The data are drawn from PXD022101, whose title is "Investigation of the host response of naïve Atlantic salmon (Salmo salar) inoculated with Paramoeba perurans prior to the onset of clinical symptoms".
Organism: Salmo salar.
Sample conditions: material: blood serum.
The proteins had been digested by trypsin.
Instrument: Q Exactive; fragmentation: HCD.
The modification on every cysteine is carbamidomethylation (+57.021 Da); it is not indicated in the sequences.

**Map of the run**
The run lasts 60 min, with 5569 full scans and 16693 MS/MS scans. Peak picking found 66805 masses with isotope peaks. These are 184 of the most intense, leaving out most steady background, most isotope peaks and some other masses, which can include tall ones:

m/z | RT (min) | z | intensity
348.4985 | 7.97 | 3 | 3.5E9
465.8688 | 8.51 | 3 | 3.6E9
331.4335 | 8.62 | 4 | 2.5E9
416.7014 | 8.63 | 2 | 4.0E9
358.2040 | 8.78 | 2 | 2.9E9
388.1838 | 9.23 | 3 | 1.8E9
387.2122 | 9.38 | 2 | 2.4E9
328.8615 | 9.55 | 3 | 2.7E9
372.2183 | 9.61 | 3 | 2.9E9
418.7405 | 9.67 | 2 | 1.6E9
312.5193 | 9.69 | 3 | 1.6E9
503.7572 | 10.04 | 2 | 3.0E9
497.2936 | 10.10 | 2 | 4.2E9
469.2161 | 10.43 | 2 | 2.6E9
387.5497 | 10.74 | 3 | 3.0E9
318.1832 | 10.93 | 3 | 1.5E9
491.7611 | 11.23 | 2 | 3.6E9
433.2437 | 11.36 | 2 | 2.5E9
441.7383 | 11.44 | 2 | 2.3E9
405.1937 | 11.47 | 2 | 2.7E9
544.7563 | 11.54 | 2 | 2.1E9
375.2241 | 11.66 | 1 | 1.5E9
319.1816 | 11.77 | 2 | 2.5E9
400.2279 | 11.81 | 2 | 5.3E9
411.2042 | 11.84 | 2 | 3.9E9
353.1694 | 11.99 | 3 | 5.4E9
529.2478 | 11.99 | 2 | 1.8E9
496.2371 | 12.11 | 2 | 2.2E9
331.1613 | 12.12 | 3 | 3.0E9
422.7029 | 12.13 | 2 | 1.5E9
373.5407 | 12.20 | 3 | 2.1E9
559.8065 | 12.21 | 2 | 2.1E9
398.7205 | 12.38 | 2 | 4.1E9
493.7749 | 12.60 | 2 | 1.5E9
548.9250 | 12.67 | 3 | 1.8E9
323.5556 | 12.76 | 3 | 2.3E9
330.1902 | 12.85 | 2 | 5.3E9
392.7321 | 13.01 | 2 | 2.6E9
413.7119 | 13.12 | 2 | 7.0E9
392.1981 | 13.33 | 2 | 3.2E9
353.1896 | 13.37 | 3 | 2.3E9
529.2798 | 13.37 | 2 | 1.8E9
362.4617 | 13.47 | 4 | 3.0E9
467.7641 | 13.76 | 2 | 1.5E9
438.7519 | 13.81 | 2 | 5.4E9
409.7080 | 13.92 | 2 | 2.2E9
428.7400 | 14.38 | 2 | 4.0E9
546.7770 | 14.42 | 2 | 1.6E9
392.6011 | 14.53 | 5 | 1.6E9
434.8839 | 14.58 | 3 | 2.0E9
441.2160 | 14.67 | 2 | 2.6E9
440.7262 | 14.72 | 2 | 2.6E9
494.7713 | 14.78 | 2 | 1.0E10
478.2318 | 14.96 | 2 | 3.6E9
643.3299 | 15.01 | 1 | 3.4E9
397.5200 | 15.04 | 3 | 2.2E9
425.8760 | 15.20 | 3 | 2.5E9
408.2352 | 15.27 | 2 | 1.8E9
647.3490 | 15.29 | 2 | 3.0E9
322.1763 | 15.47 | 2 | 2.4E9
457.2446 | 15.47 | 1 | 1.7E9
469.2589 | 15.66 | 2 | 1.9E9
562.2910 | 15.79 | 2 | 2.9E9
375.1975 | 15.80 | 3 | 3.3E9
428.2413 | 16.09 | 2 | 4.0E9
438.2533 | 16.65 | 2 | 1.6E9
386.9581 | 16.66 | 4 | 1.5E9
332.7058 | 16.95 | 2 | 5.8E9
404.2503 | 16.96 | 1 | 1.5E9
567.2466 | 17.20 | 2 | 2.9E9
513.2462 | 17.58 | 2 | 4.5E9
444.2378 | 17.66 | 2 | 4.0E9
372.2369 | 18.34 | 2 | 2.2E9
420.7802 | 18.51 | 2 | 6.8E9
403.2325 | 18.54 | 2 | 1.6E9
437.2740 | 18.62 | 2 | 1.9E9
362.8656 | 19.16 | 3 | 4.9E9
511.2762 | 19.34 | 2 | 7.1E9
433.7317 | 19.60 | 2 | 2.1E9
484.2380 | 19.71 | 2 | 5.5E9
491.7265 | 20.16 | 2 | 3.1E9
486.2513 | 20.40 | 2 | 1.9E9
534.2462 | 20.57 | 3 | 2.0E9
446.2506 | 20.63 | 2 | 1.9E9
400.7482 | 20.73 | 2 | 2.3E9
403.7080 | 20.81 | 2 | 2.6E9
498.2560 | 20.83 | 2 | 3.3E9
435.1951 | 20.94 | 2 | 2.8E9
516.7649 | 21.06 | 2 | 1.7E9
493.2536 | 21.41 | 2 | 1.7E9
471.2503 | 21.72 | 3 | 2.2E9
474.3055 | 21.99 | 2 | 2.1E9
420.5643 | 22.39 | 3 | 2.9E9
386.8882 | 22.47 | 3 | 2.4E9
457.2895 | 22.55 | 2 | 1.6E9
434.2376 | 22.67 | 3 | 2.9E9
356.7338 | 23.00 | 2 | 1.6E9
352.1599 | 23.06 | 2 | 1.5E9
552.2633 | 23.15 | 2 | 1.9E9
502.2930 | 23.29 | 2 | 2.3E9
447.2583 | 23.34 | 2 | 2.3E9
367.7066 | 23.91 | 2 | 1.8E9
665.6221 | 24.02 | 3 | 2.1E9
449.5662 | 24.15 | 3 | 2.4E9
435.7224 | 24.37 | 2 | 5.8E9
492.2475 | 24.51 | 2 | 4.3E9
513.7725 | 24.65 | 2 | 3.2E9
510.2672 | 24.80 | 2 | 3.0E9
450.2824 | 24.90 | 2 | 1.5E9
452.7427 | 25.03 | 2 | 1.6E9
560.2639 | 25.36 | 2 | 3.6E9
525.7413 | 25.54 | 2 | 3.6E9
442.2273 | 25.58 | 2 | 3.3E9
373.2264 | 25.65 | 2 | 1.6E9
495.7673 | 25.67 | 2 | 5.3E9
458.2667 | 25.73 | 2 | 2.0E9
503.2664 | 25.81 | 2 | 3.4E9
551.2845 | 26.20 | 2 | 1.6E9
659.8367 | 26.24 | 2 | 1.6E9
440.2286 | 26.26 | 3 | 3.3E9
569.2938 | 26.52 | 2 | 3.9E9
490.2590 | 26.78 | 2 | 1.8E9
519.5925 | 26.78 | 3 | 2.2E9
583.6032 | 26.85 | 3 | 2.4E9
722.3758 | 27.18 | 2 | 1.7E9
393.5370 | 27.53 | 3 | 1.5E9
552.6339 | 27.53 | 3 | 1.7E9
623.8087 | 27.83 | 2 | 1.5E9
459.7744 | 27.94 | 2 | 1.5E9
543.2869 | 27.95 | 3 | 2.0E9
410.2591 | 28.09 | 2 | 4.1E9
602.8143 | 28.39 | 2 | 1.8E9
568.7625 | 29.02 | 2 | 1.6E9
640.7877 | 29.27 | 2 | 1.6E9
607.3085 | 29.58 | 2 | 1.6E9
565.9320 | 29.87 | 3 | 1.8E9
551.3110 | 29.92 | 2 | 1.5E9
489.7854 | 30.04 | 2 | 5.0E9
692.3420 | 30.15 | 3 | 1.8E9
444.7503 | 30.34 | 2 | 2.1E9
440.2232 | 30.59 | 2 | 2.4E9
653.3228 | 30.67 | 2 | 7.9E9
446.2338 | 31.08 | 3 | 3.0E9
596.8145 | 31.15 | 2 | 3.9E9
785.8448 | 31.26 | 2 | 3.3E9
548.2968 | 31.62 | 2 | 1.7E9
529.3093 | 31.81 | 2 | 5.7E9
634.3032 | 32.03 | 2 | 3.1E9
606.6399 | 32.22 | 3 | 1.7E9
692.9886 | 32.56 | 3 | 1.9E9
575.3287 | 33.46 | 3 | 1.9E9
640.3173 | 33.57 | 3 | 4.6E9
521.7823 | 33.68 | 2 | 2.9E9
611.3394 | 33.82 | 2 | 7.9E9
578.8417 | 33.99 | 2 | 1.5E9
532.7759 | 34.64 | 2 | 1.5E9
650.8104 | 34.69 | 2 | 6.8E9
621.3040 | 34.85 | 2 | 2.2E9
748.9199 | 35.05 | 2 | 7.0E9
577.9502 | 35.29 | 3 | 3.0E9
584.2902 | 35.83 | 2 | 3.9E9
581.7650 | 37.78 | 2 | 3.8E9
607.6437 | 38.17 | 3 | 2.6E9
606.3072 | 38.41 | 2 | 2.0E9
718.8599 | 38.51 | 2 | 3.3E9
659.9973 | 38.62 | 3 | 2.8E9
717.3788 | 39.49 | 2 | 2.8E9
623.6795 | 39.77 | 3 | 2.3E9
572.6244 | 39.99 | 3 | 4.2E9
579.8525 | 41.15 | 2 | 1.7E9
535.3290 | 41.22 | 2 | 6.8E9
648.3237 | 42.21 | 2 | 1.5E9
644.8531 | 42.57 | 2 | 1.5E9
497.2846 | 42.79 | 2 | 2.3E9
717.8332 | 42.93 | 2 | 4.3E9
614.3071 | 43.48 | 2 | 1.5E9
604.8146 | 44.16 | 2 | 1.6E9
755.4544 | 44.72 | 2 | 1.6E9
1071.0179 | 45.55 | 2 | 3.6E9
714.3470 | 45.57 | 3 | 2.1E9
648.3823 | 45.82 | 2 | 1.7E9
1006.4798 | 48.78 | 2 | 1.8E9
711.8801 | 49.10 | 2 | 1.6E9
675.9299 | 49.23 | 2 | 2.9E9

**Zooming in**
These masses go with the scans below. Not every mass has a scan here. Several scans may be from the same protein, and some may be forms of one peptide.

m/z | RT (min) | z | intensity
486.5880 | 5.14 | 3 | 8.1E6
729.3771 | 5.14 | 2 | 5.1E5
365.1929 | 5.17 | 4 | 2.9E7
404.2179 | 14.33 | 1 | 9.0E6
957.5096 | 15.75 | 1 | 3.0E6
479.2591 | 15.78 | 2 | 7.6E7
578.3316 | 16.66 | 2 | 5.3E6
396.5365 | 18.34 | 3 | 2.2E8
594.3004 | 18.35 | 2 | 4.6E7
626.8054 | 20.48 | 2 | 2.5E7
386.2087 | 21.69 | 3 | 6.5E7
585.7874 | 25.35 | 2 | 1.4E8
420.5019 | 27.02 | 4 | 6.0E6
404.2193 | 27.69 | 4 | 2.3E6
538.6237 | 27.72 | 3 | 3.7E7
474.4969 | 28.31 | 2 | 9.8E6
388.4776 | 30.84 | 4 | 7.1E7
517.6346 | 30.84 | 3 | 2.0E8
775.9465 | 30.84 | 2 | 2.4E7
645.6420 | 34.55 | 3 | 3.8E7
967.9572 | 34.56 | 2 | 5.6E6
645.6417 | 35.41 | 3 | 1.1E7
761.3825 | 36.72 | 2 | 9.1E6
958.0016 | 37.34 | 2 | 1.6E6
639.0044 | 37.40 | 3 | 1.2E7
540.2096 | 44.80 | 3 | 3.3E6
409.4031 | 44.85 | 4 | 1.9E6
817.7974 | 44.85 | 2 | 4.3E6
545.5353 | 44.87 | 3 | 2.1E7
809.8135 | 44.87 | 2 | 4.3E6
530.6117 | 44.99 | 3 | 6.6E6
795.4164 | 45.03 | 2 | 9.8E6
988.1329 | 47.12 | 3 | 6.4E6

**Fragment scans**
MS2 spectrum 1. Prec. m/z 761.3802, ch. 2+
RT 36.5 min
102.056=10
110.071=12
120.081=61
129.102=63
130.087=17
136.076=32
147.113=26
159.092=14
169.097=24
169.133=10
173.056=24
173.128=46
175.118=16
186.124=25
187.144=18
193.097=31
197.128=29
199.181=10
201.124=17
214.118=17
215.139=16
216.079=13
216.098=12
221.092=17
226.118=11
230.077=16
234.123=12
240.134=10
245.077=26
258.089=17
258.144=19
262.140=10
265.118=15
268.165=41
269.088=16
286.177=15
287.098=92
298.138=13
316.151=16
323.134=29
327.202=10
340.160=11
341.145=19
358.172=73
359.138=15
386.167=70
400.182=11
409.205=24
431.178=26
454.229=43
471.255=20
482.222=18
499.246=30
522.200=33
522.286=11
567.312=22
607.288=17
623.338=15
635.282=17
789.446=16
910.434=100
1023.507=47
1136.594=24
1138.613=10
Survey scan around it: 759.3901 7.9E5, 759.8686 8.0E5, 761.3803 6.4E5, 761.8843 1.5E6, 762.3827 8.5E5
Possible sequences:
1. GDNVILPCTYIEK	fairly confident
Source protein: Uncharacterized protein isoform X1 (LOC106575662, A0A1S3MX36)
Fragment annotation:
| m/z | ion |
|---|---|
| 147.113 | y1 |
| 910.434 | y7 |
| 1023.507 | y8 |
| 1136.594 | y9 |
| 173.056 | b2 |
| 287.098 | b3 |
| 386.167 | b4 |
| 499.246 | b5 |
| 129.102 | y1-H2O |
| 130.087 | y1-NH3 |
| 258.144 | y2-H2O |
| 269.088 | b3-H2O |
| 482.222 | b5-NH3 |
| 358.172 | a4 |
| 471.255 | a5 |
| 327.202 | internal-NVI |
| 359.138 | internal-PCT |
| 522.200 | internal-PCTY |
| 635.282 | internal-PCTYI |
| 102.056 | immonium E |
| 136.076 | immonium Y |

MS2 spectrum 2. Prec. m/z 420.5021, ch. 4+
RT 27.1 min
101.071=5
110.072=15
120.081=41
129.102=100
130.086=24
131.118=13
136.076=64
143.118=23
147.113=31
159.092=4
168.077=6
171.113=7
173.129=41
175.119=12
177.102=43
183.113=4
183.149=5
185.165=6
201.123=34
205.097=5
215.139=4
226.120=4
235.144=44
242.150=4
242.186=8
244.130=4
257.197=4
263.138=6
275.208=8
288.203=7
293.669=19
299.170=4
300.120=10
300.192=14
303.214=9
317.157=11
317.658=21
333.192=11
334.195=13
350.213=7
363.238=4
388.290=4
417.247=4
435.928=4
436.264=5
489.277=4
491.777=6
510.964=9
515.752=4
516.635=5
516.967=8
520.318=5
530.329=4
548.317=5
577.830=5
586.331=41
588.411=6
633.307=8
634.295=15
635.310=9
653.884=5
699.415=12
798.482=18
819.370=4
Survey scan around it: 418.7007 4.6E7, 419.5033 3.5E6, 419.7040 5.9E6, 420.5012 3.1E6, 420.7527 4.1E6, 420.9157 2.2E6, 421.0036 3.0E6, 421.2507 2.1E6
Possible sequences:
1. IQGLLDKADHSLLKK	fairly confident
Source protein: Fibrinogen alpha chain (LOC106578169, A0A1S3N9Y0)
Fragment annotation:
| m/z | ion |
|---|---|
| 147.113 | y1 |
| 275.208 | y2 |
| 388.290 | y3 |
| 588.411 | y5 |
| 363.238 | y6++ |
| 520.318 | y9++ |
| 577.830 | y10++ |
| 242.150 | b2 |
| 299.170 | b3 |
| 129.102 | y1-H2O |
| 130.086 | y1-NH3 |
| 257.197 | y2-H2O |
| 101.071 | immonium Q |
| 110.072 | immonium H |
Probably mixed in: YVTVVLPGEKR (3+), giving y1 175.119, b2 263.138, y2 303.214, y4 489.277, y5 586.331, y6 699.415, y7 798.482

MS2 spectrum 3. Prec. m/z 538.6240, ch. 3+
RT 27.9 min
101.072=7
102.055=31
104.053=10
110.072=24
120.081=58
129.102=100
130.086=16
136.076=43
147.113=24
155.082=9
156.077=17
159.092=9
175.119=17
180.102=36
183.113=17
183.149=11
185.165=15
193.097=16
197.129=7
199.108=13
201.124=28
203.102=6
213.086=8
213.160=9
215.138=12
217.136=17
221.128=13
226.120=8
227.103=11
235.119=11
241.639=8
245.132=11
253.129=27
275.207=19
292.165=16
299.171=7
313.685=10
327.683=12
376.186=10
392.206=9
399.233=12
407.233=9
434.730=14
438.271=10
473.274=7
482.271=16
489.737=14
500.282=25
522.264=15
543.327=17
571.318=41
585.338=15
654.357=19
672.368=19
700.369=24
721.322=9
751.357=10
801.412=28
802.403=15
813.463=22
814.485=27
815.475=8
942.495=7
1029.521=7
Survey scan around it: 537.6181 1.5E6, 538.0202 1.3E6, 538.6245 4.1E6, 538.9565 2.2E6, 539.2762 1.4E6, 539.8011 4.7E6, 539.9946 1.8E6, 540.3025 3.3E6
Possible sequences:
1. RELTATELDFYKK	confident
Source protein: Uncharacterized protein LOC106573538 (LOC106573538, A0A1S3MLN9)
Fragment annotation:
| m/z | ion |
|---|---|
| 147.113 | y1 |
| 275.207 | y2 |
| 438.271 | y3 |
| 585.338 | y4 |
| 700.369 | y5 |
| 813.463 | y6 |
| 407.233 | y6++ |
| 942.495 | y7 |
| 399.233 | b3 |
| 500.282 | b4 |
| 571.318 | b5 |
| 672.368 | b6 |
| 801.412 | b7 |
| 1029.521 | b9 |
| 129.102 | y1-H2O |
| 130.086 | y1-NH3 |
| 482.271 | b4-H2O |
| 241.639 | b4-H2O++ |
| 654.357 | b6-H2O |
| 327.683 | b6-H2O++ |
| 392.206 | b7-H2O++ |
| 543.327 | a5 |
| 197.129 | internal-LT-H2O |
| 215.138 | internal-LT |
| 292.165 | internal-YK |
| 376.186 | internal-LDF |
| 102.055 | immonium E |
| 120.081 | immonium F |
| 136.076 | immonium Y |

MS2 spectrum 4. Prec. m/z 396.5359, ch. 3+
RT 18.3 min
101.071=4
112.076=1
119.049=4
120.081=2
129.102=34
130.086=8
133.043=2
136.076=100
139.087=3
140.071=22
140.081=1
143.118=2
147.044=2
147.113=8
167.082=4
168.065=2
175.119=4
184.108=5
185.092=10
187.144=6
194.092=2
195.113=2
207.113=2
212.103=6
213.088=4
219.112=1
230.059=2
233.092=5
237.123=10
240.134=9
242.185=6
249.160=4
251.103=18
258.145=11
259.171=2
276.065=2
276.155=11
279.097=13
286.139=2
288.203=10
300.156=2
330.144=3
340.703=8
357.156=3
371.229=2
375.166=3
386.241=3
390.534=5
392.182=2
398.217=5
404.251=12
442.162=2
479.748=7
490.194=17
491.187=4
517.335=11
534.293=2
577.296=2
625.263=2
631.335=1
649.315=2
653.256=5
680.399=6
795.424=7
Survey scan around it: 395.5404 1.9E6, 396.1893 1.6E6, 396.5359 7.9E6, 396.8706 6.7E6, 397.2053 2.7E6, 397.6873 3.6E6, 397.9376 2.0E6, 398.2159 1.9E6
Possible sequences:
1. QTYDYLKEK	confident
Source protein: Fibrinogen alpha chain (LOC106578169, A0A1S3N9Y0)
Fragment annotation:
| m/z | ion |
|---|---|
| 147.113 | y1 |
| 276.155 | y2 |
| 404.251 | y3 |
| 517.335 | y4 |
| 259.171 | y4++ |
| 680.399 | y5 |
| 340.703 | y5++ |
| 795.424 | y6 |
| 398.217 | y6++ |
| 479.748 | y7++ |
| 129.102 | y1-H2O |
| 130.086 | y1-NH3 |
| 258.145 | y2-H2O |
| 386.241 | y3-H2O |
| 212.103 | b2-H2O |
| 213.088 | b2-NH3 |
| 375.166 | b3-H2O |
| 490.194 | b4-H2O |
| 653.256 | b5-H2O |
| 101.071 | a1 |
| 390.534 | precursor-H2O+++ |
| 242.185 | internal-LK |
| 251.103 | internal-YD-CO |
| 279.097 | internal-YD |
| 371.229 | internal-LKE |
| 392.182 | internal-DYL |
| 442.162 | internal-YDY |
| 534.293 | internal-YLKE |
| 136.076 | immonium Y |

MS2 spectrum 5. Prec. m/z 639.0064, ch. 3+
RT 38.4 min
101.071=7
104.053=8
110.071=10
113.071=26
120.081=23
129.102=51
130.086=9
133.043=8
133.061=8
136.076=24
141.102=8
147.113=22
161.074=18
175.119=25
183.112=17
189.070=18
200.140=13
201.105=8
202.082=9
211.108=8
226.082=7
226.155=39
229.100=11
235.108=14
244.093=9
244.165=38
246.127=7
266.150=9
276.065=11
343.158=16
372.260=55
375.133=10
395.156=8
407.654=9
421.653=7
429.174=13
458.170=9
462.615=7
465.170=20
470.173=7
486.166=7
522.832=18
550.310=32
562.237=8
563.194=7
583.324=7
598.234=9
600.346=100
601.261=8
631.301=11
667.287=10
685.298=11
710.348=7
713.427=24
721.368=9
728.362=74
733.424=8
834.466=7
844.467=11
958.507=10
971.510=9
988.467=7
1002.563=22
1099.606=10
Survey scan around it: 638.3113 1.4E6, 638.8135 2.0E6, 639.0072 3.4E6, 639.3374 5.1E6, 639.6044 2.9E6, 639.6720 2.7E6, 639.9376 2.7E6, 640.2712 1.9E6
Possible sequences:
1. QVDCLSLPPATFVDPKK	fairly confident
Source protein: Uncharacterized protein LOC106573538 (LOC106573538, A0A1S3MLN9)
Fragment annotation:
| m/z | ion |
|---|---|
| 147.113 | y1 |
| 372.260 | y3 |
| 733.424 | y6 |
| 834.466 | y7 |
| 1002.563 | y9 |
| 1099.606 | y10 |
| 550.310 | y10++ |
| 343.158 | b3 |
| 129.102 | y1-H2O |
| 130.086 | y1-NH3 |
| 211.108 | b2-NH3 |
| 486.166 | b4-NH3 |
| 685.298 | b6-H2O |
| 101.071 | a1 |
| 200.140 | a2 |
| 266.150 | internal-PPA |
| 375.133 | internal-VDC |
| 120.081 | immonium F |
| 133.043 | immonium C(cam) |

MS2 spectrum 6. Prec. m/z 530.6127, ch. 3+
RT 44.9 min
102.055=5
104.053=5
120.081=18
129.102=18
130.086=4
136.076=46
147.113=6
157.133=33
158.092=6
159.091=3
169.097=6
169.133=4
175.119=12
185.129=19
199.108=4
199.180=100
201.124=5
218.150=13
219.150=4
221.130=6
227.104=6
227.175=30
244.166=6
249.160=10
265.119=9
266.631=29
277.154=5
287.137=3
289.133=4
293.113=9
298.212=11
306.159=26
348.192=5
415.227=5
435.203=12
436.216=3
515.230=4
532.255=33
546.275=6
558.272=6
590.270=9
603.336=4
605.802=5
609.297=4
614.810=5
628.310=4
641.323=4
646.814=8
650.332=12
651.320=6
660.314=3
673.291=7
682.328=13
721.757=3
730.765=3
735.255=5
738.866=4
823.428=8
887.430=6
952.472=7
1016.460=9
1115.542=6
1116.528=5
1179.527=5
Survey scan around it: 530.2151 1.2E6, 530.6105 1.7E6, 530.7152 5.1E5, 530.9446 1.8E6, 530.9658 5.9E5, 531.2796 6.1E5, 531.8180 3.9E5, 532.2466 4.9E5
Possible sequences:
1. ILASNVSDSRQGSQK	fairly confident
Source protein: Voltage-dependent calcium channel subunit alpha-2/delta-2b isoform X1 (cacna2d2b, A0A1S3L9I5)
Fragment annotation:
| m/z | ion |
|---|---|
| 147.113 | y1 |
| 546.275 | y10++ |
| 646.814 | y12++ |
| 682.328 | y13++ |
| 738.866 | y14++ |
| 227.175 | b2 |
| 298.212 | b3 |
| 887.430 | b9 |
| 614.810 | b12++ |
| 129.102 | y1-H2O |
| 130.086 | y1-NH3 |
| 605.802 | b12-H2O++ |
| 199.180 | a2 |

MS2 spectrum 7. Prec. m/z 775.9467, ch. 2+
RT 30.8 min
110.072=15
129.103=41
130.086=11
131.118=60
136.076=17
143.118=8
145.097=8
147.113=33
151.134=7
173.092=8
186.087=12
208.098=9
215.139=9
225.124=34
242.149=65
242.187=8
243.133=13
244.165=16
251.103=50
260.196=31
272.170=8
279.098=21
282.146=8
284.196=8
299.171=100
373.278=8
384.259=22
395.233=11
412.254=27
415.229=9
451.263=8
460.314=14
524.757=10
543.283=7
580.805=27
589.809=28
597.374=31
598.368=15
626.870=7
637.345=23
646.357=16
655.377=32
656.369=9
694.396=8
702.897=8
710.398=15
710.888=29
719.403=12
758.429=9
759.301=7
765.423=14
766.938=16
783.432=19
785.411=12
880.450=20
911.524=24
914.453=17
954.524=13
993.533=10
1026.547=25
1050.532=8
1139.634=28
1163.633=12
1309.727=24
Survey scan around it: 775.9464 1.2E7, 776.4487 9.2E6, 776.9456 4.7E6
Compared with scan 2, this peptide measures about 128.10 Da lighter. Shared peaks include that scan's b2, b3 and y1. Moved by the same mass: scan 2's y3 to 260.196 (y2 here), y5 to 460.314 (y4 here).
Possible sequences:
1. IQGLLDKADHSLLK	confident
Source protein: Fibrinogen alpha chain (LOC106578169, A0A1S3N9Y0)
Fragment annotation:
| m/z | ion |
|---|---|
| 147.113 | y1 |
| 260.196 | y2 |
| 373.278 | y3 |
| 460.314 | y4 |
| 597.374 | y5 |
| 783.432 | y7 |
| 911.524 | y8 |
| 1026.547 | y9 |
| 1139.634 | y10 |
| 626.870 | y11++ |
| 1309.727 | y12 |
| 655.377 | y12++ |
| 719.403 | y13++ |
| 242.149 | b2 |
| 299.171 | b3 |
| 412.254 | b4 |
| 954.524 | b9 |
| 589.809 | b11++ |
| 646.357 | b12++ |
| 702.897 | b13++ |
| 129.103 | y1-H2O |
| 130.086 | y1-NH3 |
| 242.187 | y2-H2O |
| 694.396 | y6-H2O |
| 765.423 | y7-H2O |
| 710.398 | y13-H2O++ |
| 710.888 | y13-NH3++ |
| 225.124 | b2-NH3 |
| 282.146 | b3-NH3 |
| 395.233 | b4-NH3 |
| 580.805 | b11-H2O++ |
| 637.345 | b12-H2O++ |
| 384.259 | a4 |
| 766.938 | precursor-H2O++ |
| 186.087 | internal-QG |
| 284.196 | internal-GLL |
| 451.263 | internal-HSLL |
| 110.072 | immonium H |

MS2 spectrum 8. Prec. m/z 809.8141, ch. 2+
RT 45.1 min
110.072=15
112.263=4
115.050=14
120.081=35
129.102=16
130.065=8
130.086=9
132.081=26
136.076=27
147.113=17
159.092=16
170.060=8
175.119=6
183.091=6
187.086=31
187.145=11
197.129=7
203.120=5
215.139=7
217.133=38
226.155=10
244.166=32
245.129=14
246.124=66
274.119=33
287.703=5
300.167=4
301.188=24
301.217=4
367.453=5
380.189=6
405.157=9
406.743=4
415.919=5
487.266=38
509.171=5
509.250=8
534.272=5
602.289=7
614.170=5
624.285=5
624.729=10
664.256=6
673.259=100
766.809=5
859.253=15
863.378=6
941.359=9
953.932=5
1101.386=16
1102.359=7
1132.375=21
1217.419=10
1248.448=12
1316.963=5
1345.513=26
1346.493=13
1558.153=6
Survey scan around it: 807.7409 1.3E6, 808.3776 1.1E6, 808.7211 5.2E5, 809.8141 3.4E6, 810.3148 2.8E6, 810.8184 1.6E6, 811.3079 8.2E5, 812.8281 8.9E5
Possible sequences:
1. SWPFCSDDDWGPK with a sodium ion in place of a proton (+21.982 Da); the site is not settled	fairly confident
Source protein: Fibrinogen alpha chain (LOC106578169, A0A1S3N9Y0)
Fragment annotation:
| m/z | ion |
|---|---|
| 147.113 | y1 |
| 244.166 | y2 |
| 301.188 | y3 |
| 487.266 | y4 |
| 602.289 | y5 |
| 941.359 | y8 |
| 1101.386 | y9 |
| 1248.448 | y10 |
| 624.729 | y10++ |
| 1345.513 | y11 |
| 673.259 | y11++ |
| 274.119 | b2 |
| 1132.375 | b9 |
| 129.102 | y1-H2O |
| 130.086 | y1-NH3 |
| 226.155 | y2-H2O |
| 664.256 | y11-H2O++ |
| 246.124 | a2 |
| 217.133 | internal-PF-CO |
| 245.129 | internal-PF |
| 405.157 | internal-PFC |
| 120.081 | immonium F |
| 159.092 | immonium W |

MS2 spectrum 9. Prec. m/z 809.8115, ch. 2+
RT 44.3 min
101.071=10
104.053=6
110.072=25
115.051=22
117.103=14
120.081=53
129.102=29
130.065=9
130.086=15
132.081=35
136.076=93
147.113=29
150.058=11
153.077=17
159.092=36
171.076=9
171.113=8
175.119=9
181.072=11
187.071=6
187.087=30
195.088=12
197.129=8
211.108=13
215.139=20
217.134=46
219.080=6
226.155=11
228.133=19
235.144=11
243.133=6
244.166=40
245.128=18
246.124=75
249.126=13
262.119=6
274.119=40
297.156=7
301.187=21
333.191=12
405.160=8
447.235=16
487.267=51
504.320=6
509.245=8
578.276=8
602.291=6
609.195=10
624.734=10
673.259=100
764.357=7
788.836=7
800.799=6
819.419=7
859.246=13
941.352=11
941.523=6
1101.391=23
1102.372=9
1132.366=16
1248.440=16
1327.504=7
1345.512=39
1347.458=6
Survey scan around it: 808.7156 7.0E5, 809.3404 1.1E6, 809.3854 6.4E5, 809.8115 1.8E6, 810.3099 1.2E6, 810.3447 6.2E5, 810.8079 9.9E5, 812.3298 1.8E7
Same precursor as scan 8. The peaks in common include scan 8's y2, y3, y4, y5, y9, y10++, y11 and y11++.
Possible sequences:
1. SWPFCSDDDWGPK with a sodium ion in place of a proton (+21.982 Da) (unlocalised)	fairly confident
Source protein: Fibrinogen alpha chain (LOC106578169, A0A1S3N9Y0)
Fragment annotation:
| m/z | ion |
|---|---|
| 147.113 | y1 |
| 244.166 | y2 |
| 301.187 | y3 |
| 487.267 | y4 |
| 602.291 | y5 |
| 1101.391 | y9 |
| 624.734 | y10++ |
| 1345.512 | y11 |
| 673.259 | y11++ |
| 274.119 | b2 |
| 1132.366 | b9 |
| 129.102 | y1-H2O |
| 130.086 | y1-NH3 |
| 226.155 | y2-H2O |
| 1327.504 | y11-H2O |
| 246.124 | a2 |
| 217.134 | internal-PF-CO |
| 245.128 | internal-PF |
| 405.160 | internal-PFC |
| 120.081 | immonium F |
| 159.092 | immonium W |

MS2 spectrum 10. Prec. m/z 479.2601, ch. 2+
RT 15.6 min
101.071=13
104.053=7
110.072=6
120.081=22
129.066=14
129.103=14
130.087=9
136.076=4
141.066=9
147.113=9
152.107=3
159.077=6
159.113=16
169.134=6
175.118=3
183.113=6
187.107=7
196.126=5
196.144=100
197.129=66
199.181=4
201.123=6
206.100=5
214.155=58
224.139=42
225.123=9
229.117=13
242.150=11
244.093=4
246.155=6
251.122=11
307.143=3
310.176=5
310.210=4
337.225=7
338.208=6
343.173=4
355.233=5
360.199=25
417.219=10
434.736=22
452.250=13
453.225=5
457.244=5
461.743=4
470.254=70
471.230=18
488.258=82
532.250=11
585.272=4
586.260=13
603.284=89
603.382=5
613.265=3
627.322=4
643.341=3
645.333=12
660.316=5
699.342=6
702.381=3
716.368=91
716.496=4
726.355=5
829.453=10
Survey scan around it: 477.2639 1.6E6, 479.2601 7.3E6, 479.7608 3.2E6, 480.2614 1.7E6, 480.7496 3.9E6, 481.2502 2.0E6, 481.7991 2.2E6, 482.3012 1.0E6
Possible sequences:
1. QLLDQNRA	confident
Source protein: Fibrinogen alpha chain (LOC106578169, A0A1S3N9Y0)
Fragment annotation:
| m/z | ion |
|---|---|
| 246.155 | y2 |
| 360.199 | y3 |
| 488.258 | y4 |
| 603.284 | y5 |
| 716.368 | y6 |
| 829.453 | y7 |
| 242.150 | b2 |
| 355.233 | b3 |
| 434.736 | b7++ |
| 343.173 | y3-NH3 |
| 471.230 | y4-NH3 |
| 585.272 | y5-H2O |
| 586.260 | y5-NH3 |
| 699.342 | y6-NH3 |
| 224.139 | b2-H2O |
| 225.123 | b2-NH3 |
| 337.225 | b3-H2O |
| 338.208 | b3-NH3 |
| 452.250 | b4-H2O |
| 101.071 | a1 |
| 214.155 | a2 |
| 201.123 | internal-LD-CO |
| 229.117 | internal-LD |
| 244.093 | internal-DQ |

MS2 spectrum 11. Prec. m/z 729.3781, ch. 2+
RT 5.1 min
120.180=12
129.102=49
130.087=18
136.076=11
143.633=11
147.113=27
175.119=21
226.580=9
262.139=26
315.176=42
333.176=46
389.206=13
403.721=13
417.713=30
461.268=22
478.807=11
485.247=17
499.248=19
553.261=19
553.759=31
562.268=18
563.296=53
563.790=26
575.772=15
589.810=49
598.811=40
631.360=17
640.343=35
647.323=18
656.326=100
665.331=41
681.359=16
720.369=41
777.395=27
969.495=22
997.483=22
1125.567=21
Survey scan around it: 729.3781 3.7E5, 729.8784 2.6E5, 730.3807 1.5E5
Possible sequences:
1. GTRPVEHGYKADK	confident
Source protein: Fibrinogen alpha chain (LOC106578169, A0A1S3N9Y0)
Fragment annotation:
| m/z | ion |
|---|---|
| 147.113 | y1 |
| 262.139 | y2 |
| 333.176 | y3 |
| 461.268 | y4 |
| 681.359 | y6 |
| 315.176 | b3 |
| 640.343 | b6 |
| 777.395 | b7 |
| 389.206 | b7++ |
| 417.713 | b8++ |
| 997.483 | b9 |
| 499.248 | b9++ |
| 1125.567 | b10 |
| 563.296 | b10++ |
| 598.811 | b11++ |
| 656.326 | b12++ |
| 129.102 | y1-H2O |
| 130.087 | y1-NH3 |
| 563.790 | y10-NH3++ |
| 589.810 | b11-H2O++ |
| 647.323 | b12-H2O++ |
| 969.495 | a9 |
| 720.369 | precursor-H2O++ |
| 136.076 | immonium Y |

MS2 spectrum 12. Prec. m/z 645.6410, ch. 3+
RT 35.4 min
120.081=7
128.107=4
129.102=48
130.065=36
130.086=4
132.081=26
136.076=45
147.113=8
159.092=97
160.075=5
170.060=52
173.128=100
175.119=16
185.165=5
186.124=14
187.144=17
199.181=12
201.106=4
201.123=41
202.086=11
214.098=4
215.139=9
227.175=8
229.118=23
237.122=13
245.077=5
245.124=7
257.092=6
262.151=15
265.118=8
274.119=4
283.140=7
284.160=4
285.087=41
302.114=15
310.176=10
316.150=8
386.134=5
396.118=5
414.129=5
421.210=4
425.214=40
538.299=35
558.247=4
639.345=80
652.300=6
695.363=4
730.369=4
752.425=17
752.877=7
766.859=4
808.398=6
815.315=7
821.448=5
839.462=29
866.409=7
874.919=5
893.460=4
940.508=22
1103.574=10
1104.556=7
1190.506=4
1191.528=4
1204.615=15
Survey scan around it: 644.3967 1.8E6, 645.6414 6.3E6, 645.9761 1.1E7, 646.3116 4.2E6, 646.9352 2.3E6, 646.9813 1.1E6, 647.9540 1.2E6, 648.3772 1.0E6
Possible sequences:
1. WDEDGKTYTSLTLYSR	confident
Source protein: Uncharacterized protein LOC106573538 (LOC106573538, A0A1S3MLN9)
Fragment annotation:
| m/z | ion |
|---|---|
| 175.119 | y1 |
| 262.151 | y2 |
| 425.214 | y3 |
| 538.299 | y4 |
| 639.345 | y5 |
| 752.425 | y6 |
| 839.462 | y7 |
| 940.508 | y8 |
| 1103.574 | y9 |
| 1204.615 | y10 |
| 695.363 | y12++ |
| 752.877 | y13++ |
| 874.919 | y15++ |
| 302.114 | b2 |
| 245.124 | y2-NH3 |
| 821.448 | y7-H2O |
| 808.398 | y14-H2O++ |
| 866.409 | y15-NH3++ |
| 815.315 | b7-NH3 |
| 274.119 | a2 |
| 173.128 | internal-SL-CO |
| 186.124 | internal-GK |
| 187.144 | internal-LT-CO |
| 201.123 | internal-SL |
| 215.139 | internal-LT |
| 237.122 | internal-TY-CO |
| 245.077 | internal-DE |
| 265.118 | internal-TY |
| 136.076 | immonium Y |
| 159.092 | immonium W |

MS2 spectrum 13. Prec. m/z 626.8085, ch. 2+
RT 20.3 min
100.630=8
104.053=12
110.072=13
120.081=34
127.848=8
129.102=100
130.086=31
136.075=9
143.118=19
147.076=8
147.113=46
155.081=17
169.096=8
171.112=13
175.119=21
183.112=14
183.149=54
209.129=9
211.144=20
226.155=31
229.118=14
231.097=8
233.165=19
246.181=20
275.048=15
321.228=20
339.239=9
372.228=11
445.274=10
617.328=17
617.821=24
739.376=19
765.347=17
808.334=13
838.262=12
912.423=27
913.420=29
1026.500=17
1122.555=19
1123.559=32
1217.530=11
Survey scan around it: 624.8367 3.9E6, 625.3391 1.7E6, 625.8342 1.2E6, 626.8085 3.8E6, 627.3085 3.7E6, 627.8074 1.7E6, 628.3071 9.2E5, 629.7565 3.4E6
Possible sequences: unidentified

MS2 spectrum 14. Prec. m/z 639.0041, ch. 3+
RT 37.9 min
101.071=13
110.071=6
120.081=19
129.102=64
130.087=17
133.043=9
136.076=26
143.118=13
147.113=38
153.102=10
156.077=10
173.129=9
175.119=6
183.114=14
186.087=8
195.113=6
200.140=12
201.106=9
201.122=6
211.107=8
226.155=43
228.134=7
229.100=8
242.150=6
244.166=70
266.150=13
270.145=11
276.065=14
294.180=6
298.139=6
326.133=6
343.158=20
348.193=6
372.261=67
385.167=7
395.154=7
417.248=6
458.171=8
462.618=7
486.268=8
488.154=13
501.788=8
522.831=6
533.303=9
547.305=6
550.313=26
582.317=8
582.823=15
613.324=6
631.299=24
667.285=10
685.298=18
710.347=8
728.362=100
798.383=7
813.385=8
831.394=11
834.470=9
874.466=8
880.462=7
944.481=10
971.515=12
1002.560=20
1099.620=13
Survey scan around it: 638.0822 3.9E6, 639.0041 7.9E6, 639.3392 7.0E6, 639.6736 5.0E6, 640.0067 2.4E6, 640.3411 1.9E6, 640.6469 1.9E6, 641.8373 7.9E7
The same precursor as scan 5. Shared peaks include scan 5's b3, y1, y3, y7, y9, y10 and y10++.
Possible sequences:
1. QVDCLSLPPATFVDPKK	fairly confident
Source protein: Uncharacterized protein LOC106573538 (LOC106573538, A0A1S3MLN9)
Fragment annotation:
| m/z | ion |
|---|---|
| 147.113 | y1 |
| 372.261 | y3 |
| 834.470 | y7 |
| 1002.560 | y9 |
| 501.788 | y9++ |
| 1099.620 | y10 |
| 550.313 | y10++ |
| 228.134 | b2 |
| 343.158 | b3 |
| 129.102 | y1-H2O |
| 130.087 | y1-NH3 |
| 211.107 | b2-NH3 |
| 326.133 | b3-NH3 |
| 685.298 | b6-H2O |
| 798.383 | b7-H2O |
| 101.071 | a1 |
| 200.140 | a2 |
| 266.150 | internal-PPA |
| 270.145 | internal-PAT |
| 348.193 | internal-TFV |
| 120.081 | immonium F |
| 133.043 | immonium C(cam) |

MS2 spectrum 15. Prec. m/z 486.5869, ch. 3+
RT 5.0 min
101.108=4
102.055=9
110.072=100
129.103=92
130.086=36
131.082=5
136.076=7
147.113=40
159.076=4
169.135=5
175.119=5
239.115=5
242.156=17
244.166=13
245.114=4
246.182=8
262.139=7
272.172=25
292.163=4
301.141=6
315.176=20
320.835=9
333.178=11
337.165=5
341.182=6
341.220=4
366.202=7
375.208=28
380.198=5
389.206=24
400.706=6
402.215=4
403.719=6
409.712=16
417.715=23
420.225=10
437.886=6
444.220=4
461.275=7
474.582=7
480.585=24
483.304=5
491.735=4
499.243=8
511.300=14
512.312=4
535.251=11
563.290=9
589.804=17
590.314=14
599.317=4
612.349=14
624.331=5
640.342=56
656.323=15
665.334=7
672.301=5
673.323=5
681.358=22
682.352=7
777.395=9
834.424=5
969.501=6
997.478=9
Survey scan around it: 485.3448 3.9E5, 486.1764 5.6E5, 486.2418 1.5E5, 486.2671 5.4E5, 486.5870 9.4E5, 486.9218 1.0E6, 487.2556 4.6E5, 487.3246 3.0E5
Same neutral mass as scan 11, in a different charge state and at about the same time. Recurring here: that scan's b9++, b10++, b12++, y1, y2, y3, y4 and y6.
Possible sequences:
1. GTRPVEHGYKADK	confident
Source protein: Fibrinogen alpha chain (LOC106578169, A0A1S3N9Y0)
Fragment annotation:
| m/z | ion |
|---|---|
| 147.113 | y1 |
| 262.139 | y2 |
| 333.178 | y3 |
| 461.275 | y4 |
| 624.331 | y5 |
| 681.358 | y6 |
| 341.182 | y6++ |
| 409.712 | y7++ |
| 159.076 | b2 |
| 315.176 | b3 |
| 511.300 | b5 |
| 640.342 | b6 |
| 777.395 | b7 |
| 389.206 | b7++ |
| 834.424 | b8 |
| 417.715 | b8++ |
| 997.478 | b9 |
| 499.243 | b9++ |
| 563.290 | b10++ |
| 656.323 | b12++ |
| 129.103 | y1-H2O |
| 130.086 | y1-NH3 |
| 245.114 | y2-NH3 |
| 400.706 | y7-H2O++ |
| 380.198 | b7-H2O++ |
| 589.804 | b11-H2O++ |
| 131.082 | a2 |
| 483.304 | a5 |
| 612.349 | a6 |
| 480.585 | precursor-H2O+++ |
| 292.163 | internal-YK |
| 420.225 | internal-GYKA |
| 101.108 | immonium K |
| 102.055 | immonium E |
| 110.072 | immonium H |
| 136.076 | immonium Y |

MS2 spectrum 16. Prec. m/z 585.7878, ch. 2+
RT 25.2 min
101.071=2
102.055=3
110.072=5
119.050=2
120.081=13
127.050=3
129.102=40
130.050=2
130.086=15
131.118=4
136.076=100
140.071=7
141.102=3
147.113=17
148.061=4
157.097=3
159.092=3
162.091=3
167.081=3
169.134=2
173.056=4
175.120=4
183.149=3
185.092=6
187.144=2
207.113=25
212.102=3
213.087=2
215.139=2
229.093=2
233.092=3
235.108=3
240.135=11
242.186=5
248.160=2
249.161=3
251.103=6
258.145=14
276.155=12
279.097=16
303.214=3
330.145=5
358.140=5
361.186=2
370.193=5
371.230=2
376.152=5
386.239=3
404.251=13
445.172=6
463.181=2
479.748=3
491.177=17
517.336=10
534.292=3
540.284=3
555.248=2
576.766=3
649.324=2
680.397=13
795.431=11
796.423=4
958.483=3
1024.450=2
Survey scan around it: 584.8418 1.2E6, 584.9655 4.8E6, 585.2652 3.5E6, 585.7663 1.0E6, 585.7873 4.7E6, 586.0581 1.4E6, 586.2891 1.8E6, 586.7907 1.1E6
Relative to scan 4, this peptide measures about 17.02 Da lighter. Recurring here: scan 4's y1, y2, y3, y4, y5, y6 and y7++.
Possible sequences:
1. [-17.0265]-QTYDYLKEK	confident
Source protein: Fibrinogen alpha chain (LOC106578169, A0A1S3N9Y0)
Fragment annotation:
| m/z | ion |
|---|---|
| 147.113 | y1 |
| 276.155 | y2 |
| 404.251 | y3 |
| 517.336 | y4 |
| 680.397 | y5 |
| 795.431 | y6 |
| 958.483 | y7 |
| 479.748 | y7++ |
| 213.087 | b2 |
| 376.152 | b3 |
| 491.177 | b4 |
| 129.102 | y1-H2O |
| 130.086 | y1-NH3 |
| 258.145 | y2-H2O |
| 386.239 | y3-H2O |
| 358.140 | b3-H2O |
| 185.092 | a2 |
| 463.181 | a4 |
| 242.186 | internal-LK |
| 251.103 | internal-YD-CO |
| 279.097 | internal-YD |
| 371.230 | internal-LKE |
| 534.292 | internal-YLKE |
| 555.248 | internal-YDYL |
| 101.071 | immonium Q |
| 102.055 | immonium E |
| 136.076 | immonium Y |

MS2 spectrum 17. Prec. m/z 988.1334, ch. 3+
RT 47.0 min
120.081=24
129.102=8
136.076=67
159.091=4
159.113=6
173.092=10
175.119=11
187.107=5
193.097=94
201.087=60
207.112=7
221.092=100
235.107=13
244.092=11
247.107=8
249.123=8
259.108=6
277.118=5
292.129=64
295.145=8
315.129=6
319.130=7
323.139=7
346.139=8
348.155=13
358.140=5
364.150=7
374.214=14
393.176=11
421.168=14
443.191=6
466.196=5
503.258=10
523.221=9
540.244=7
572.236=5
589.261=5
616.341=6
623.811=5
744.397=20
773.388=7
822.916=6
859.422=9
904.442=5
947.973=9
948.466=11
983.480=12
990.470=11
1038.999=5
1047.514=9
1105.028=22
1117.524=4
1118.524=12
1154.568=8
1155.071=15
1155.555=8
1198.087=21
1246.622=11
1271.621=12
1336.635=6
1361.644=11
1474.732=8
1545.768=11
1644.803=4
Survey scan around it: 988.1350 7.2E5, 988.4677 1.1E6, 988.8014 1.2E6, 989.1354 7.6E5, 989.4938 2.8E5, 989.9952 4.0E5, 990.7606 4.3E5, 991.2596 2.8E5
Possible sequences:
1. GYAEFSVDQASYVALDKQMDQLEAQR	confident
Source protein: Fibrinogen alpha chain (LOC106578169, A0A1S3N9Y0)
Fragment annotation:
| m/z | ion |
|---|---|
| 175.119 | y1 |
| 374.214 | y3 |
| 503.258 | y4 |
| 616.341 | y5 |
| 744.397 | y6 |
| 859.422 | y7 |
| 990.470 | y8 |
| 1118.524 | y9 |
| 1246.622 | y10 |
| 623.811 | y10++ |
| 1361.644 | y11 |
| 1474.732 | y12 |
| 1545.768 | y13 |
| 773.388 | y13++ |
| 822.916 | y14++ |
| 904.442 | y15++ |
| 947.973 | y16++ |
| 983.480 | y17++ |
| 1047.514 | y18++ |
| 1105.028 | y19++ |
| 1154.568 | y20++ |
| 1198.087 | y21++ |
| 1271.621 | y22++ |
| 221.092 | b2 |
| 292.129 | b3 |
| 421.168 | b4 |
| 1038.999 | y18-NH3++ |
| 193.097 | a2 |
| 393.176 | a4 |
| 159.113 | internal-SV-CO |
| 173.092 | internal-AE-CO |
| 187.107 | internal-SV |
| 201.087 | internal-AE |
| 207.112 | internal-YA-CO |
| 235.107 | internal-YA |
| 244.092 | internal-DQ |
| 249.123 | internal-EF-CO |
| 259.108 | internal-EF-H2O |
| 277.118 | internal-EF |
| 315.129 | internal-DQA |
| 346.139 | internal-YAE-H2O |
| 348.155 | internal-AEF |
| 364.150 | internal-YAE |
| 120.081 | immonium F |
| 136.076 | immonium Y |
| 948.466 | y16++ isotope |
| 1155.071 | y20++ isotope |

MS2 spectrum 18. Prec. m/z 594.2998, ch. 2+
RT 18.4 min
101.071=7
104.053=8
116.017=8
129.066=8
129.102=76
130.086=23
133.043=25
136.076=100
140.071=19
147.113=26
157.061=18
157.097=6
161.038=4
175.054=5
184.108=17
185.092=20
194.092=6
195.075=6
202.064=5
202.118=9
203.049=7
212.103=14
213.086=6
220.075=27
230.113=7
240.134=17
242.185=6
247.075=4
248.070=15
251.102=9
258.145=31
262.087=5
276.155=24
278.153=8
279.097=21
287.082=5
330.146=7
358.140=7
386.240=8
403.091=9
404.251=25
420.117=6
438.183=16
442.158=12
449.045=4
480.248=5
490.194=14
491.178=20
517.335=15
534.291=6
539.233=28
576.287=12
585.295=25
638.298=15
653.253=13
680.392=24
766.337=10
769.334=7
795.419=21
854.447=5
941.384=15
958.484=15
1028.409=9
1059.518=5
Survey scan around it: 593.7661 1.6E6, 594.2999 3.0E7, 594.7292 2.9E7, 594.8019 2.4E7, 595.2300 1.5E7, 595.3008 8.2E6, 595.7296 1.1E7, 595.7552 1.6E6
Same neutral mass as scan 4, at another charge and at about the same time. Recurring here: that scan's y1, y2, y3, y4, y5 and y6.
Possible sequences:
1. QTYDYLKEK	confident
Source protein: Fibrinogen alpha chain (LOC106578169, A0A1S3N9Y0)
Fragment annotation:
| m/z | ion |
|---|---|
| 147.113 | y1 |
| 276.155 | y2 |
| 404.251 | y3 |
| 517.335 | y4 |
| 680.392 | y5 |
| 795.419 | y6 |
| 958.484 | y7 |
| 1059.518 | y8 |
| 230.113 | b2 |
| 129.102 | y1-H2O |
| 130.086 | y1-NH3 |
| 258.145 | y2-H2O |
| 386.240 | y3-H2O |
| 212.103 | b2-H2O |
| 213.086 | b2-NH3 |
| 490.194 | b4-H2O |
| 491.178 | b4-NH3 |
| 653.253 | b5-H2O |
| 766.337 | b6-H2O |
| 101.071 | a1 |
| 202.118 | a2 |
| 585.295 | precursor-H2O++ |
| 242.185 | internal-LK |
| 251.102 | internal-YD-CO |
| 279.097 | internal-YD |
| 442.158 | internal-YDY |
| 534.291 | internal-YLKE |
| 136.076 | immonium Y |

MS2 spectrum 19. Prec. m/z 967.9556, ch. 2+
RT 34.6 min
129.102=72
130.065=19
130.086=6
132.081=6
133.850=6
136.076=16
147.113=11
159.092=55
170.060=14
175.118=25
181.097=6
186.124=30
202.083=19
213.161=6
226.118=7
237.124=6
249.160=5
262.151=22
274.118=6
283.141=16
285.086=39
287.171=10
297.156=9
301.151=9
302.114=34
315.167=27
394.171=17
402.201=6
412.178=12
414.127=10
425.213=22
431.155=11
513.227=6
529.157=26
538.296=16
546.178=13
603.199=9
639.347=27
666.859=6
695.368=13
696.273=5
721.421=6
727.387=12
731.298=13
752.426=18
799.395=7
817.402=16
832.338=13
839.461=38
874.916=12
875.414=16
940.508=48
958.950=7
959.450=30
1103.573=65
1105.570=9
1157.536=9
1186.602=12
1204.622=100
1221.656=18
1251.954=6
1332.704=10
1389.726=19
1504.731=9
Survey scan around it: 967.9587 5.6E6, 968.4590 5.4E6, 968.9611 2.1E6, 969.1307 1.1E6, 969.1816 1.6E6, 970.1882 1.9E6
Same neutral mass as scan 12, at another charge. The peaks in common include that scan's y5, y6, y7, y8, y9, y10, y12++ and y15++.
Possible sequences:
1. WDEDGKTYTSLTLYSR	confident
Source protein: Uncharacterized protein LOC106573538 (LOC106573538, A0A1S3MLN9)
Fragment annotation:
| m/z | ion |
|---|---|
| 175.118 | y1 |
| 262.151 | y2 |
| 425.213 | y3 |
| 538.296 | y4 |
| 639.347 | y5 |
| 752.426 | y6 |
| 839.461 | y7 |
| 940.508 | y8 |
| 1103.573 | y9 |
| 1204.622 | y10 |
| 1332.704 | y11 |
| 666.859 | y11++ |
| 1389.726 | y12 |
| 695.368 | y12++ |
| 817.402 | y14++ |
| 874.916 | y15++ |
| 302.114 | b2 |
| 431.155 | b3 |
| 546.178 | b4 |
| 603.199 | b5 |
| 731.298 | b6 |
| 832.338 | b7 |
| 1186.602 | y10-H2O |
| 274.118 | a2 |
| 958.950 | precursor-H2O++ |
| 959.450 | precursor-NH3++ |
| 186.124 | internal-GK |
| 287.171 | internal-GKT |
| 301.151 | internal-DGK |
| 136.076 | immonium Y |
| 159.092 | immonium W |
| 875.414 | y15++ isotope |

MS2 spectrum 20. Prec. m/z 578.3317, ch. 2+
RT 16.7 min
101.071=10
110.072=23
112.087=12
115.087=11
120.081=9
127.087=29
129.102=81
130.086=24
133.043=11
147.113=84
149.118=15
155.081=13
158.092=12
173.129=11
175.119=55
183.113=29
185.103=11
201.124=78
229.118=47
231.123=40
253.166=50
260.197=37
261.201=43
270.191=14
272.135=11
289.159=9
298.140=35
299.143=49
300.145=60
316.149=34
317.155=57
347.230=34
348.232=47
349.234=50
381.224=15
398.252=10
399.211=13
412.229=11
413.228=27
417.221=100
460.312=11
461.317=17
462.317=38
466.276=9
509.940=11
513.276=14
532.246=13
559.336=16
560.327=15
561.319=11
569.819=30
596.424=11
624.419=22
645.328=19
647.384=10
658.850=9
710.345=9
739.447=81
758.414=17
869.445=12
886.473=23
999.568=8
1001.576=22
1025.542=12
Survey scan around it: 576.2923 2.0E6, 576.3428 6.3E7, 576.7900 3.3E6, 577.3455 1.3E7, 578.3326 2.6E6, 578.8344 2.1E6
Possible sequences:
1. IRQLLDQNR	confident
Source protein: Fibrinogen alpha chain (LOC106578169, A0A1S3N9Y0)
Fragment annotation:
| m/z | ion |
|---|---|
| 175.119 | y1 |
| 289.159 | y2 |
| 417.221 | y3 |
| 532.246 | y4 |
| 645.328 | y5 |
| 758.414 | y6 |
| 886.473 | y7 |
| 270.191 | b2 |
| 398.252 | b3 |
| 624.419 | b5 |
| 739.447 | b6 |
| 158.092 | y1-NH3 |
| 272.135 | y2-NH3 |
| 399.211 | y3-H2O |
| 869.445 | y7-NH3 |
| 1025.542 | y8-NH3 |
| 513.276 | y8-NH3++ |
| 253.166 | b2-NH3 |
| 381.224 | b3-NH3 |
| 596.424 | a5 |
| 569.819 | precursor-NH3++ |
| 101.071 | immonium Q |
| 112.087 | immonium R-NH3 |

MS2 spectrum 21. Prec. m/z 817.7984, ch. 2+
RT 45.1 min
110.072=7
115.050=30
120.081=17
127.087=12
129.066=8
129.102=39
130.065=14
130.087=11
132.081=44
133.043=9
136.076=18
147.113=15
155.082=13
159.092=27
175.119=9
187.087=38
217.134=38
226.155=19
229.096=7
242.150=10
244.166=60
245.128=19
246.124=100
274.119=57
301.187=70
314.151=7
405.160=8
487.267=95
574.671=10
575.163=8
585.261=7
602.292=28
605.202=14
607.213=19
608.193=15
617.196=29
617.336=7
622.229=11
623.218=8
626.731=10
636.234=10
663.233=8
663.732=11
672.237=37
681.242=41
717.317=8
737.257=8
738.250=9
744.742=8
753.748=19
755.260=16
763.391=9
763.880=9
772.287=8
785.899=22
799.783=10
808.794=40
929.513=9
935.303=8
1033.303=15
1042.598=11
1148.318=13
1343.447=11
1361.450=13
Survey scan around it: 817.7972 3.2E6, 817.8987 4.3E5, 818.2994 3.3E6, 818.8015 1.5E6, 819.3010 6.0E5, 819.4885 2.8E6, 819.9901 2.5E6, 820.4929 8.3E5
Relative to scan 8, the neutral mass is about 15.97 Da heavier. Recurring here: that scan's b2, y1, y2, y3, y4 and y5. Moved by the same mass, divided by the ion's charge: that scan's y11++ to 681.242.
Possible sequences:
1. SWPFCSDDDWGPK, carrying a calcium ion in place of two protons (+37.947 Da) at an undetermined site	fairly confident
Source protein: Fibrinogen alpha chain (LOC106578169, A0A1S3N9Y0)
Fragment annotation:
| m/z | ion |
|---|---|
| 147.113 | y1 |
| 244.166 | y2 |
| 301.187 | y3 |
| 487.267 | y4 |
| 602.292 | y5 |
| 755.260 | y6 |
| 681.242 | y11++ |
| 274.119 | b2 |
| 1033.303 | b8 |
| 129.102 | y1-H2O |
| 130.087 | y1-NH3 |
| 226.155 | y2-H2O |
| 585.261 | y5-NH3 |
| 737.257 | y6-H2O |
| 672.237 | y11-H2O++ |
| 246.124 | a2 |
| 808.794 | precursor-H2O++ |
| 127.087 | internal-GP-CO |
| 155.082 | internal-GP |
| 217.134 | internal-PF-CO |
| 245.128 | internal-PF |
| 405.160 | internal-PFC |
| 607.213 | internal-PFCSD |
| 120.081 | immonium F |
| 133.043 | immonium C(cam) |
| 159.092 | immonium W |

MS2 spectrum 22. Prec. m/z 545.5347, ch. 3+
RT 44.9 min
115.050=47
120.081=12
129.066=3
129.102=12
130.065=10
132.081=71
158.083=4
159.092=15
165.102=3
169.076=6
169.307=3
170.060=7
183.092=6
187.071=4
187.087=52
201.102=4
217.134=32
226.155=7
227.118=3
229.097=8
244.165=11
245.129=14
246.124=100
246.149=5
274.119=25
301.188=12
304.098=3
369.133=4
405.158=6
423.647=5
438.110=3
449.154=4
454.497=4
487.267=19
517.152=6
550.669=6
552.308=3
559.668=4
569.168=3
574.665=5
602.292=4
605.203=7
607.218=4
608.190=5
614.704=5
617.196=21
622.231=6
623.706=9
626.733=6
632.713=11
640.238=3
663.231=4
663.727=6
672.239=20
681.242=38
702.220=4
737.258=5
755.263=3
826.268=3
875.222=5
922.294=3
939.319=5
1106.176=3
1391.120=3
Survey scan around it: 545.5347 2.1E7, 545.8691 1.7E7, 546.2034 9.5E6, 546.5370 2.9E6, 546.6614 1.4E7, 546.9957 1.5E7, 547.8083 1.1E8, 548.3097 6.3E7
Same neutral mass as scan 21, at another charge and at about the same time. Shared peaks include scan 21's b2, y2, y3, y4, y5, y6 and y11++.
Possible sequences:
1. SWPFCSDDDWGPK plus a calcium ion in place of two protons (+37.947 Da), site not determined	fairly confident
Source protein: Fibrinogen alpha chain (LOC106578169, A0A1S3N9Y0)
Fragment annotation:
| m/z | ion |
|---|---|
| 244.165 | y2 |
| 301.188 | y3 |
| 487.267 | y4 |
| 602.292 | y5 |
| 755.263 | y6 |
| 632.713 | y10++ |
| 681.242 | y11++ |
| 454.497 | y11+++ |
| 274.119 | b2 |
| 129.102 | y1-H2O |
| 226.155 | y2-H2O |
| 737.258 | y6-H2O |
| 369.133 | y6-H2O++ |
| 939.319 | y8-H2O |
| 550.669 | y9-NH3++ |
| 623.706 | y10-H2O++ |
| 672.239 | y11-H2O++ |
| 246.124 | a2 |
| 217.134 | internal-PF-CO |
| 245.129 | internal-PF |
| 405.158 | internal-PFC |
| 607.218 | internal-PFCSD |
| 120.081 | immonium F |
| 159.092 | immonium W |

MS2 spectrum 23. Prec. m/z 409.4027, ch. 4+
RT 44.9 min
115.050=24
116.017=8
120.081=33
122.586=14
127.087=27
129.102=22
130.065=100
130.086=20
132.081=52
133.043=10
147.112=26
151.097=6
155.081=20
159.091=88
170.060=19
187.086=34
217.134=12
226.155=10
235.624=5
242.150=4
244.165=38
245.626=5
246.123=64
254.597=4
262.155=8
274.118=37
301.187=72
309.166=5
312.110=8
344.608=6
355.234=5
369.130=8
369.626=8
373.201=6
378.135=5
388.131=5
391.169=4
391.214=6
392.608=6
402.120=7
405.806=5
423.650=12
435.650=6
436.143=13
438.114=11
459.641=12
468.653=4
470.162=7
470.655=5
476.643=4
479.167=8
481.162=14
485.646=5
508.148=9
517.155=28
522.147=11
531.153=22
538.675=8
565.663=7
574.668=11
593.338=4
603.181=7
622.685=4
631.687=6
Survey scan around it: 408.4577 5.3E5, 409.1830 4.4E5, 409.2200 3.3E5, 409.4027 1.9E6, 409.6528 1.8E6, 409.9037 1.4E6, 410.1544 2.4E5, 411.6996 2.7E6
Same neutral mass as scan 21, in a different charge state and at about the same time. The peaks in common include scan 21's b2, y1, y2 and y3.
Possible sequences:
1. SWPFCSDDDWGPK and a calcium ion in place of two protons (+37.947 Da), position not fixed by the fragments	fairly confident
Source protein: Fibrinogen alpha chain (LOC106578169, A0A1S3N9Y0)
Fragment annotation:
| m/z | ion |
|---|---|
| 147.112 | y1 |
| 244.165 | y2 |
| 122.586 | y2++ |
| 301.187 | y3 |
| 151.097 | y3++ |
| 378.135 | y6++ |
| 435.650 | y7++ |
| 479.167 | y8++ |
| 274.118 | b2 |
| 129.102 | y1-H2O |
| 130.086 | y1-NH3 |
| 226.155 | y2-H2O |
| 235.624 | y4-NH3++ |
| 369.130 | y6-H2O++ |
| 369.626 | y6-NH3++ |
| 470.162 | y8-H2O++ |
| 470.655 | y8-NH3++ |
| 246.123 | a2 |
| 127.087 | internal-GP-CO |
| 155.081 | internal-GP |
| 120.081 | immonium F |
| 133.043 | immonium C(cam) |
| 159.091 | immonium W |

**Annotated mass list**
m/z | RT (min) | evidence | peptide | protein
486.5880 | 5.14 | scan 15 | GTRPVEHGYKADK | Fibrinogen alpha chain (A0A1S3N9Y0)
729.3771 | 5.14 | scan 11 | GTRPVEHGYKADK | Fibrinogen alpha chain (A0A1S3N9Y0)
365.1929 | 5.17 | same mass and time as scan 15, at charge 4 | GTRPVEHGYKADK | Fibrinogen alpha chain (A0A1S3N9Y0)
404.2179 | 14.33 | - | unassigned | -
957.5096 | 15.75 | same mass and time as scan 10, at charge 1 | QLLDQNRA | Fibrinogen alpha chain (A0A1S3N9Y0)
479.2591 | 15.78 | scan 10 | QLLDQNRA | Fibrinogen alpha chain (A0A1S3N9Y0)
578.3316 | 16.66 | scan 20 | IRQLLDQNR | Fibrinogen alpha chain (A0A1S3N9Y0)
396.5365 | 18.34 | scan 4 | QTYDYLKEK | Fibrinogen alpha chain (A0A1S3N9Y0)
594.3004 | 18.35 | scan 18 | QTYDYLKEK | Fibrinogen alpha chain (A0A1S3N9Y0)
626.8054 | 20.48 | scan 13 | unassigned | -
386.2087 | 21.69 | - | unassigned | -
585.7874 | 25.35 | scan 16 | [-17.0265]-QTYDYLKEK | Fibrinogen alpha chain (A0A1S3N9Y0)
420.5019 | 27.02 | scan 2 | IQGLLDKADHSLLKK | Fibrinogen alpha chain (A0A1S3N9Y0)
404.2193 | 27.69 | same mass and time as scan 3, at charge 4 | RELTATELDFYKK | Uncharacterized protein LOC106573538 (A0A1S3MLN9)
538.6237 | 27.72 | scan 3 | RELTATELDFYKK | Uncharacterized protein LOC106573538 (A0A1S3MLN9)
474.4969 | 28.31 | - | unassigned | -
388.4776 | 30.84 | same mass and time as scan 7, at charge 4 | IQGLLDKADHSLLK | Fibrinogen alpha chain (A0A1S3N9Y0)
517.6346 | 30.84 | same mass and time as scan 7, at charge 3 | IQGLLDKADHSLLK | Fibrinogen alpha chain (A0A1S3N9Y0)
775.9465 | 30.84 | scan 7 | IQGLLDKADHSLLK | Fibrinogen alpha chain (A0A1S3N9Y0)
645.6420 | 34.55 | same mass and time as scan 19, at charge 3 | WDEDGKTYTSLTLYSR | Uncharacterized protein LOC106573538 (A0A1S3MLN9)
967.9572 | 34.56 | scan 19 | WDEDGKTYTSLTLYSR | Uncharacterized protein LOC106573538 (A0A1S3MLN9)
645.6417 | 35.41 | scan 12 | WDEDGKTYTSLTLYSR | Uncharacterized protein LOC106573538 (A0A1S3MLN9)
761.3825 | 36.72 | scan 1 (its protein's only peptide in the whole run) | GDNVILPCTYIEK | Uncharacterized protein isoform X1 (A0A1S3MX36) (rests on one peptide)
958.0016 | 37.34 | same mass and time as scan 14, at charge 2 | QVDCLSLPPATFVDPKK | Uncharacterized protein LOC106573538 (A0A1S3MLN9)
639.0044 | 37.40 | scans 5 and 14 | QVDCLSLPPATFVDPKK | Uncharacterized protein LOC106573538 (A0A1S3MLN9)
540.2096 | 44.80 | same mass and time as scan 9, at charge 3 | SWPFCSDDDWGPK and a sodium ion in place of a proton (+21.982 Da), position not fixed by the fragments | Fibrinogen alpha chain (A0A1S3N9Y0)
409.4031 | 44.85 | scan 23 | SWPFCSDDDWGPK with a calcium ion in place of two protons (+37.947 Da); the site is not settled | Fibrinogen alpha chain (A0A1S3N9Y0)
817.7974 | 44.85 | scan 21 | SWPFCSDDDWGPK plus a calcium ion in place of two protons (+37.947 Da), site not determined | Fibrinogen alpha chain (A0A1S3N9Y0)
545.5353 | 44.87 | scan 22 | SWPFCSDDDWGPK, carrying a calcium ion in place of two protons (+37.947 Da) at an undetermined site | Fibrinogen alpha chain (A0A1S3N9Y0)
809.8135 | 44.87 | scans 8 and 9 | SWPFCSDDDWGPK + a sodium ion in place of a proton (+21.982 Da) (site open) | Fibrinogen alpha chain (A0A1S3N9Y0)
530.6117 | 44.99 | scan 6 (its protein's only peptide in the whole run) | ILASNVSDSRQGSQK | cacna2d2b (rests on one peptide)
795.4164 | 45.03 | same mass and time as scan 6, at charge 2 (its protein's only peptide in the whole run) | ILASNVSDSRQGSQK | cacna2d2b (rests on one peptide)
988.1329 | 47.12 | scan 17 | GYAEFSVDQASYVALDKQMDQLEAQR | Fibrinogen alpha chain (A0A1S3N9Y0)

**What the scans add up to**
- Scans 2, 4, 7, 8, 9, 10, 11, 15, 16, 17, 18, 20, 21, 22 and 23: 8 peptides of Fibrinogen alpha chain (LOC106578169, A0A1S3N9Y0). These scans cover residues 30-42, 48-60, 67-81, 85-94, 105-113 and 183-208 of its 503 residues.
- Scans 3, 5, 12, 14 and 19: 3 peptides of Uncharacterized protein LOC106573538 (LOC106573538, A0A1S3MLN9). These scans cover residues 144-159 and 161-190 of its 242 residues.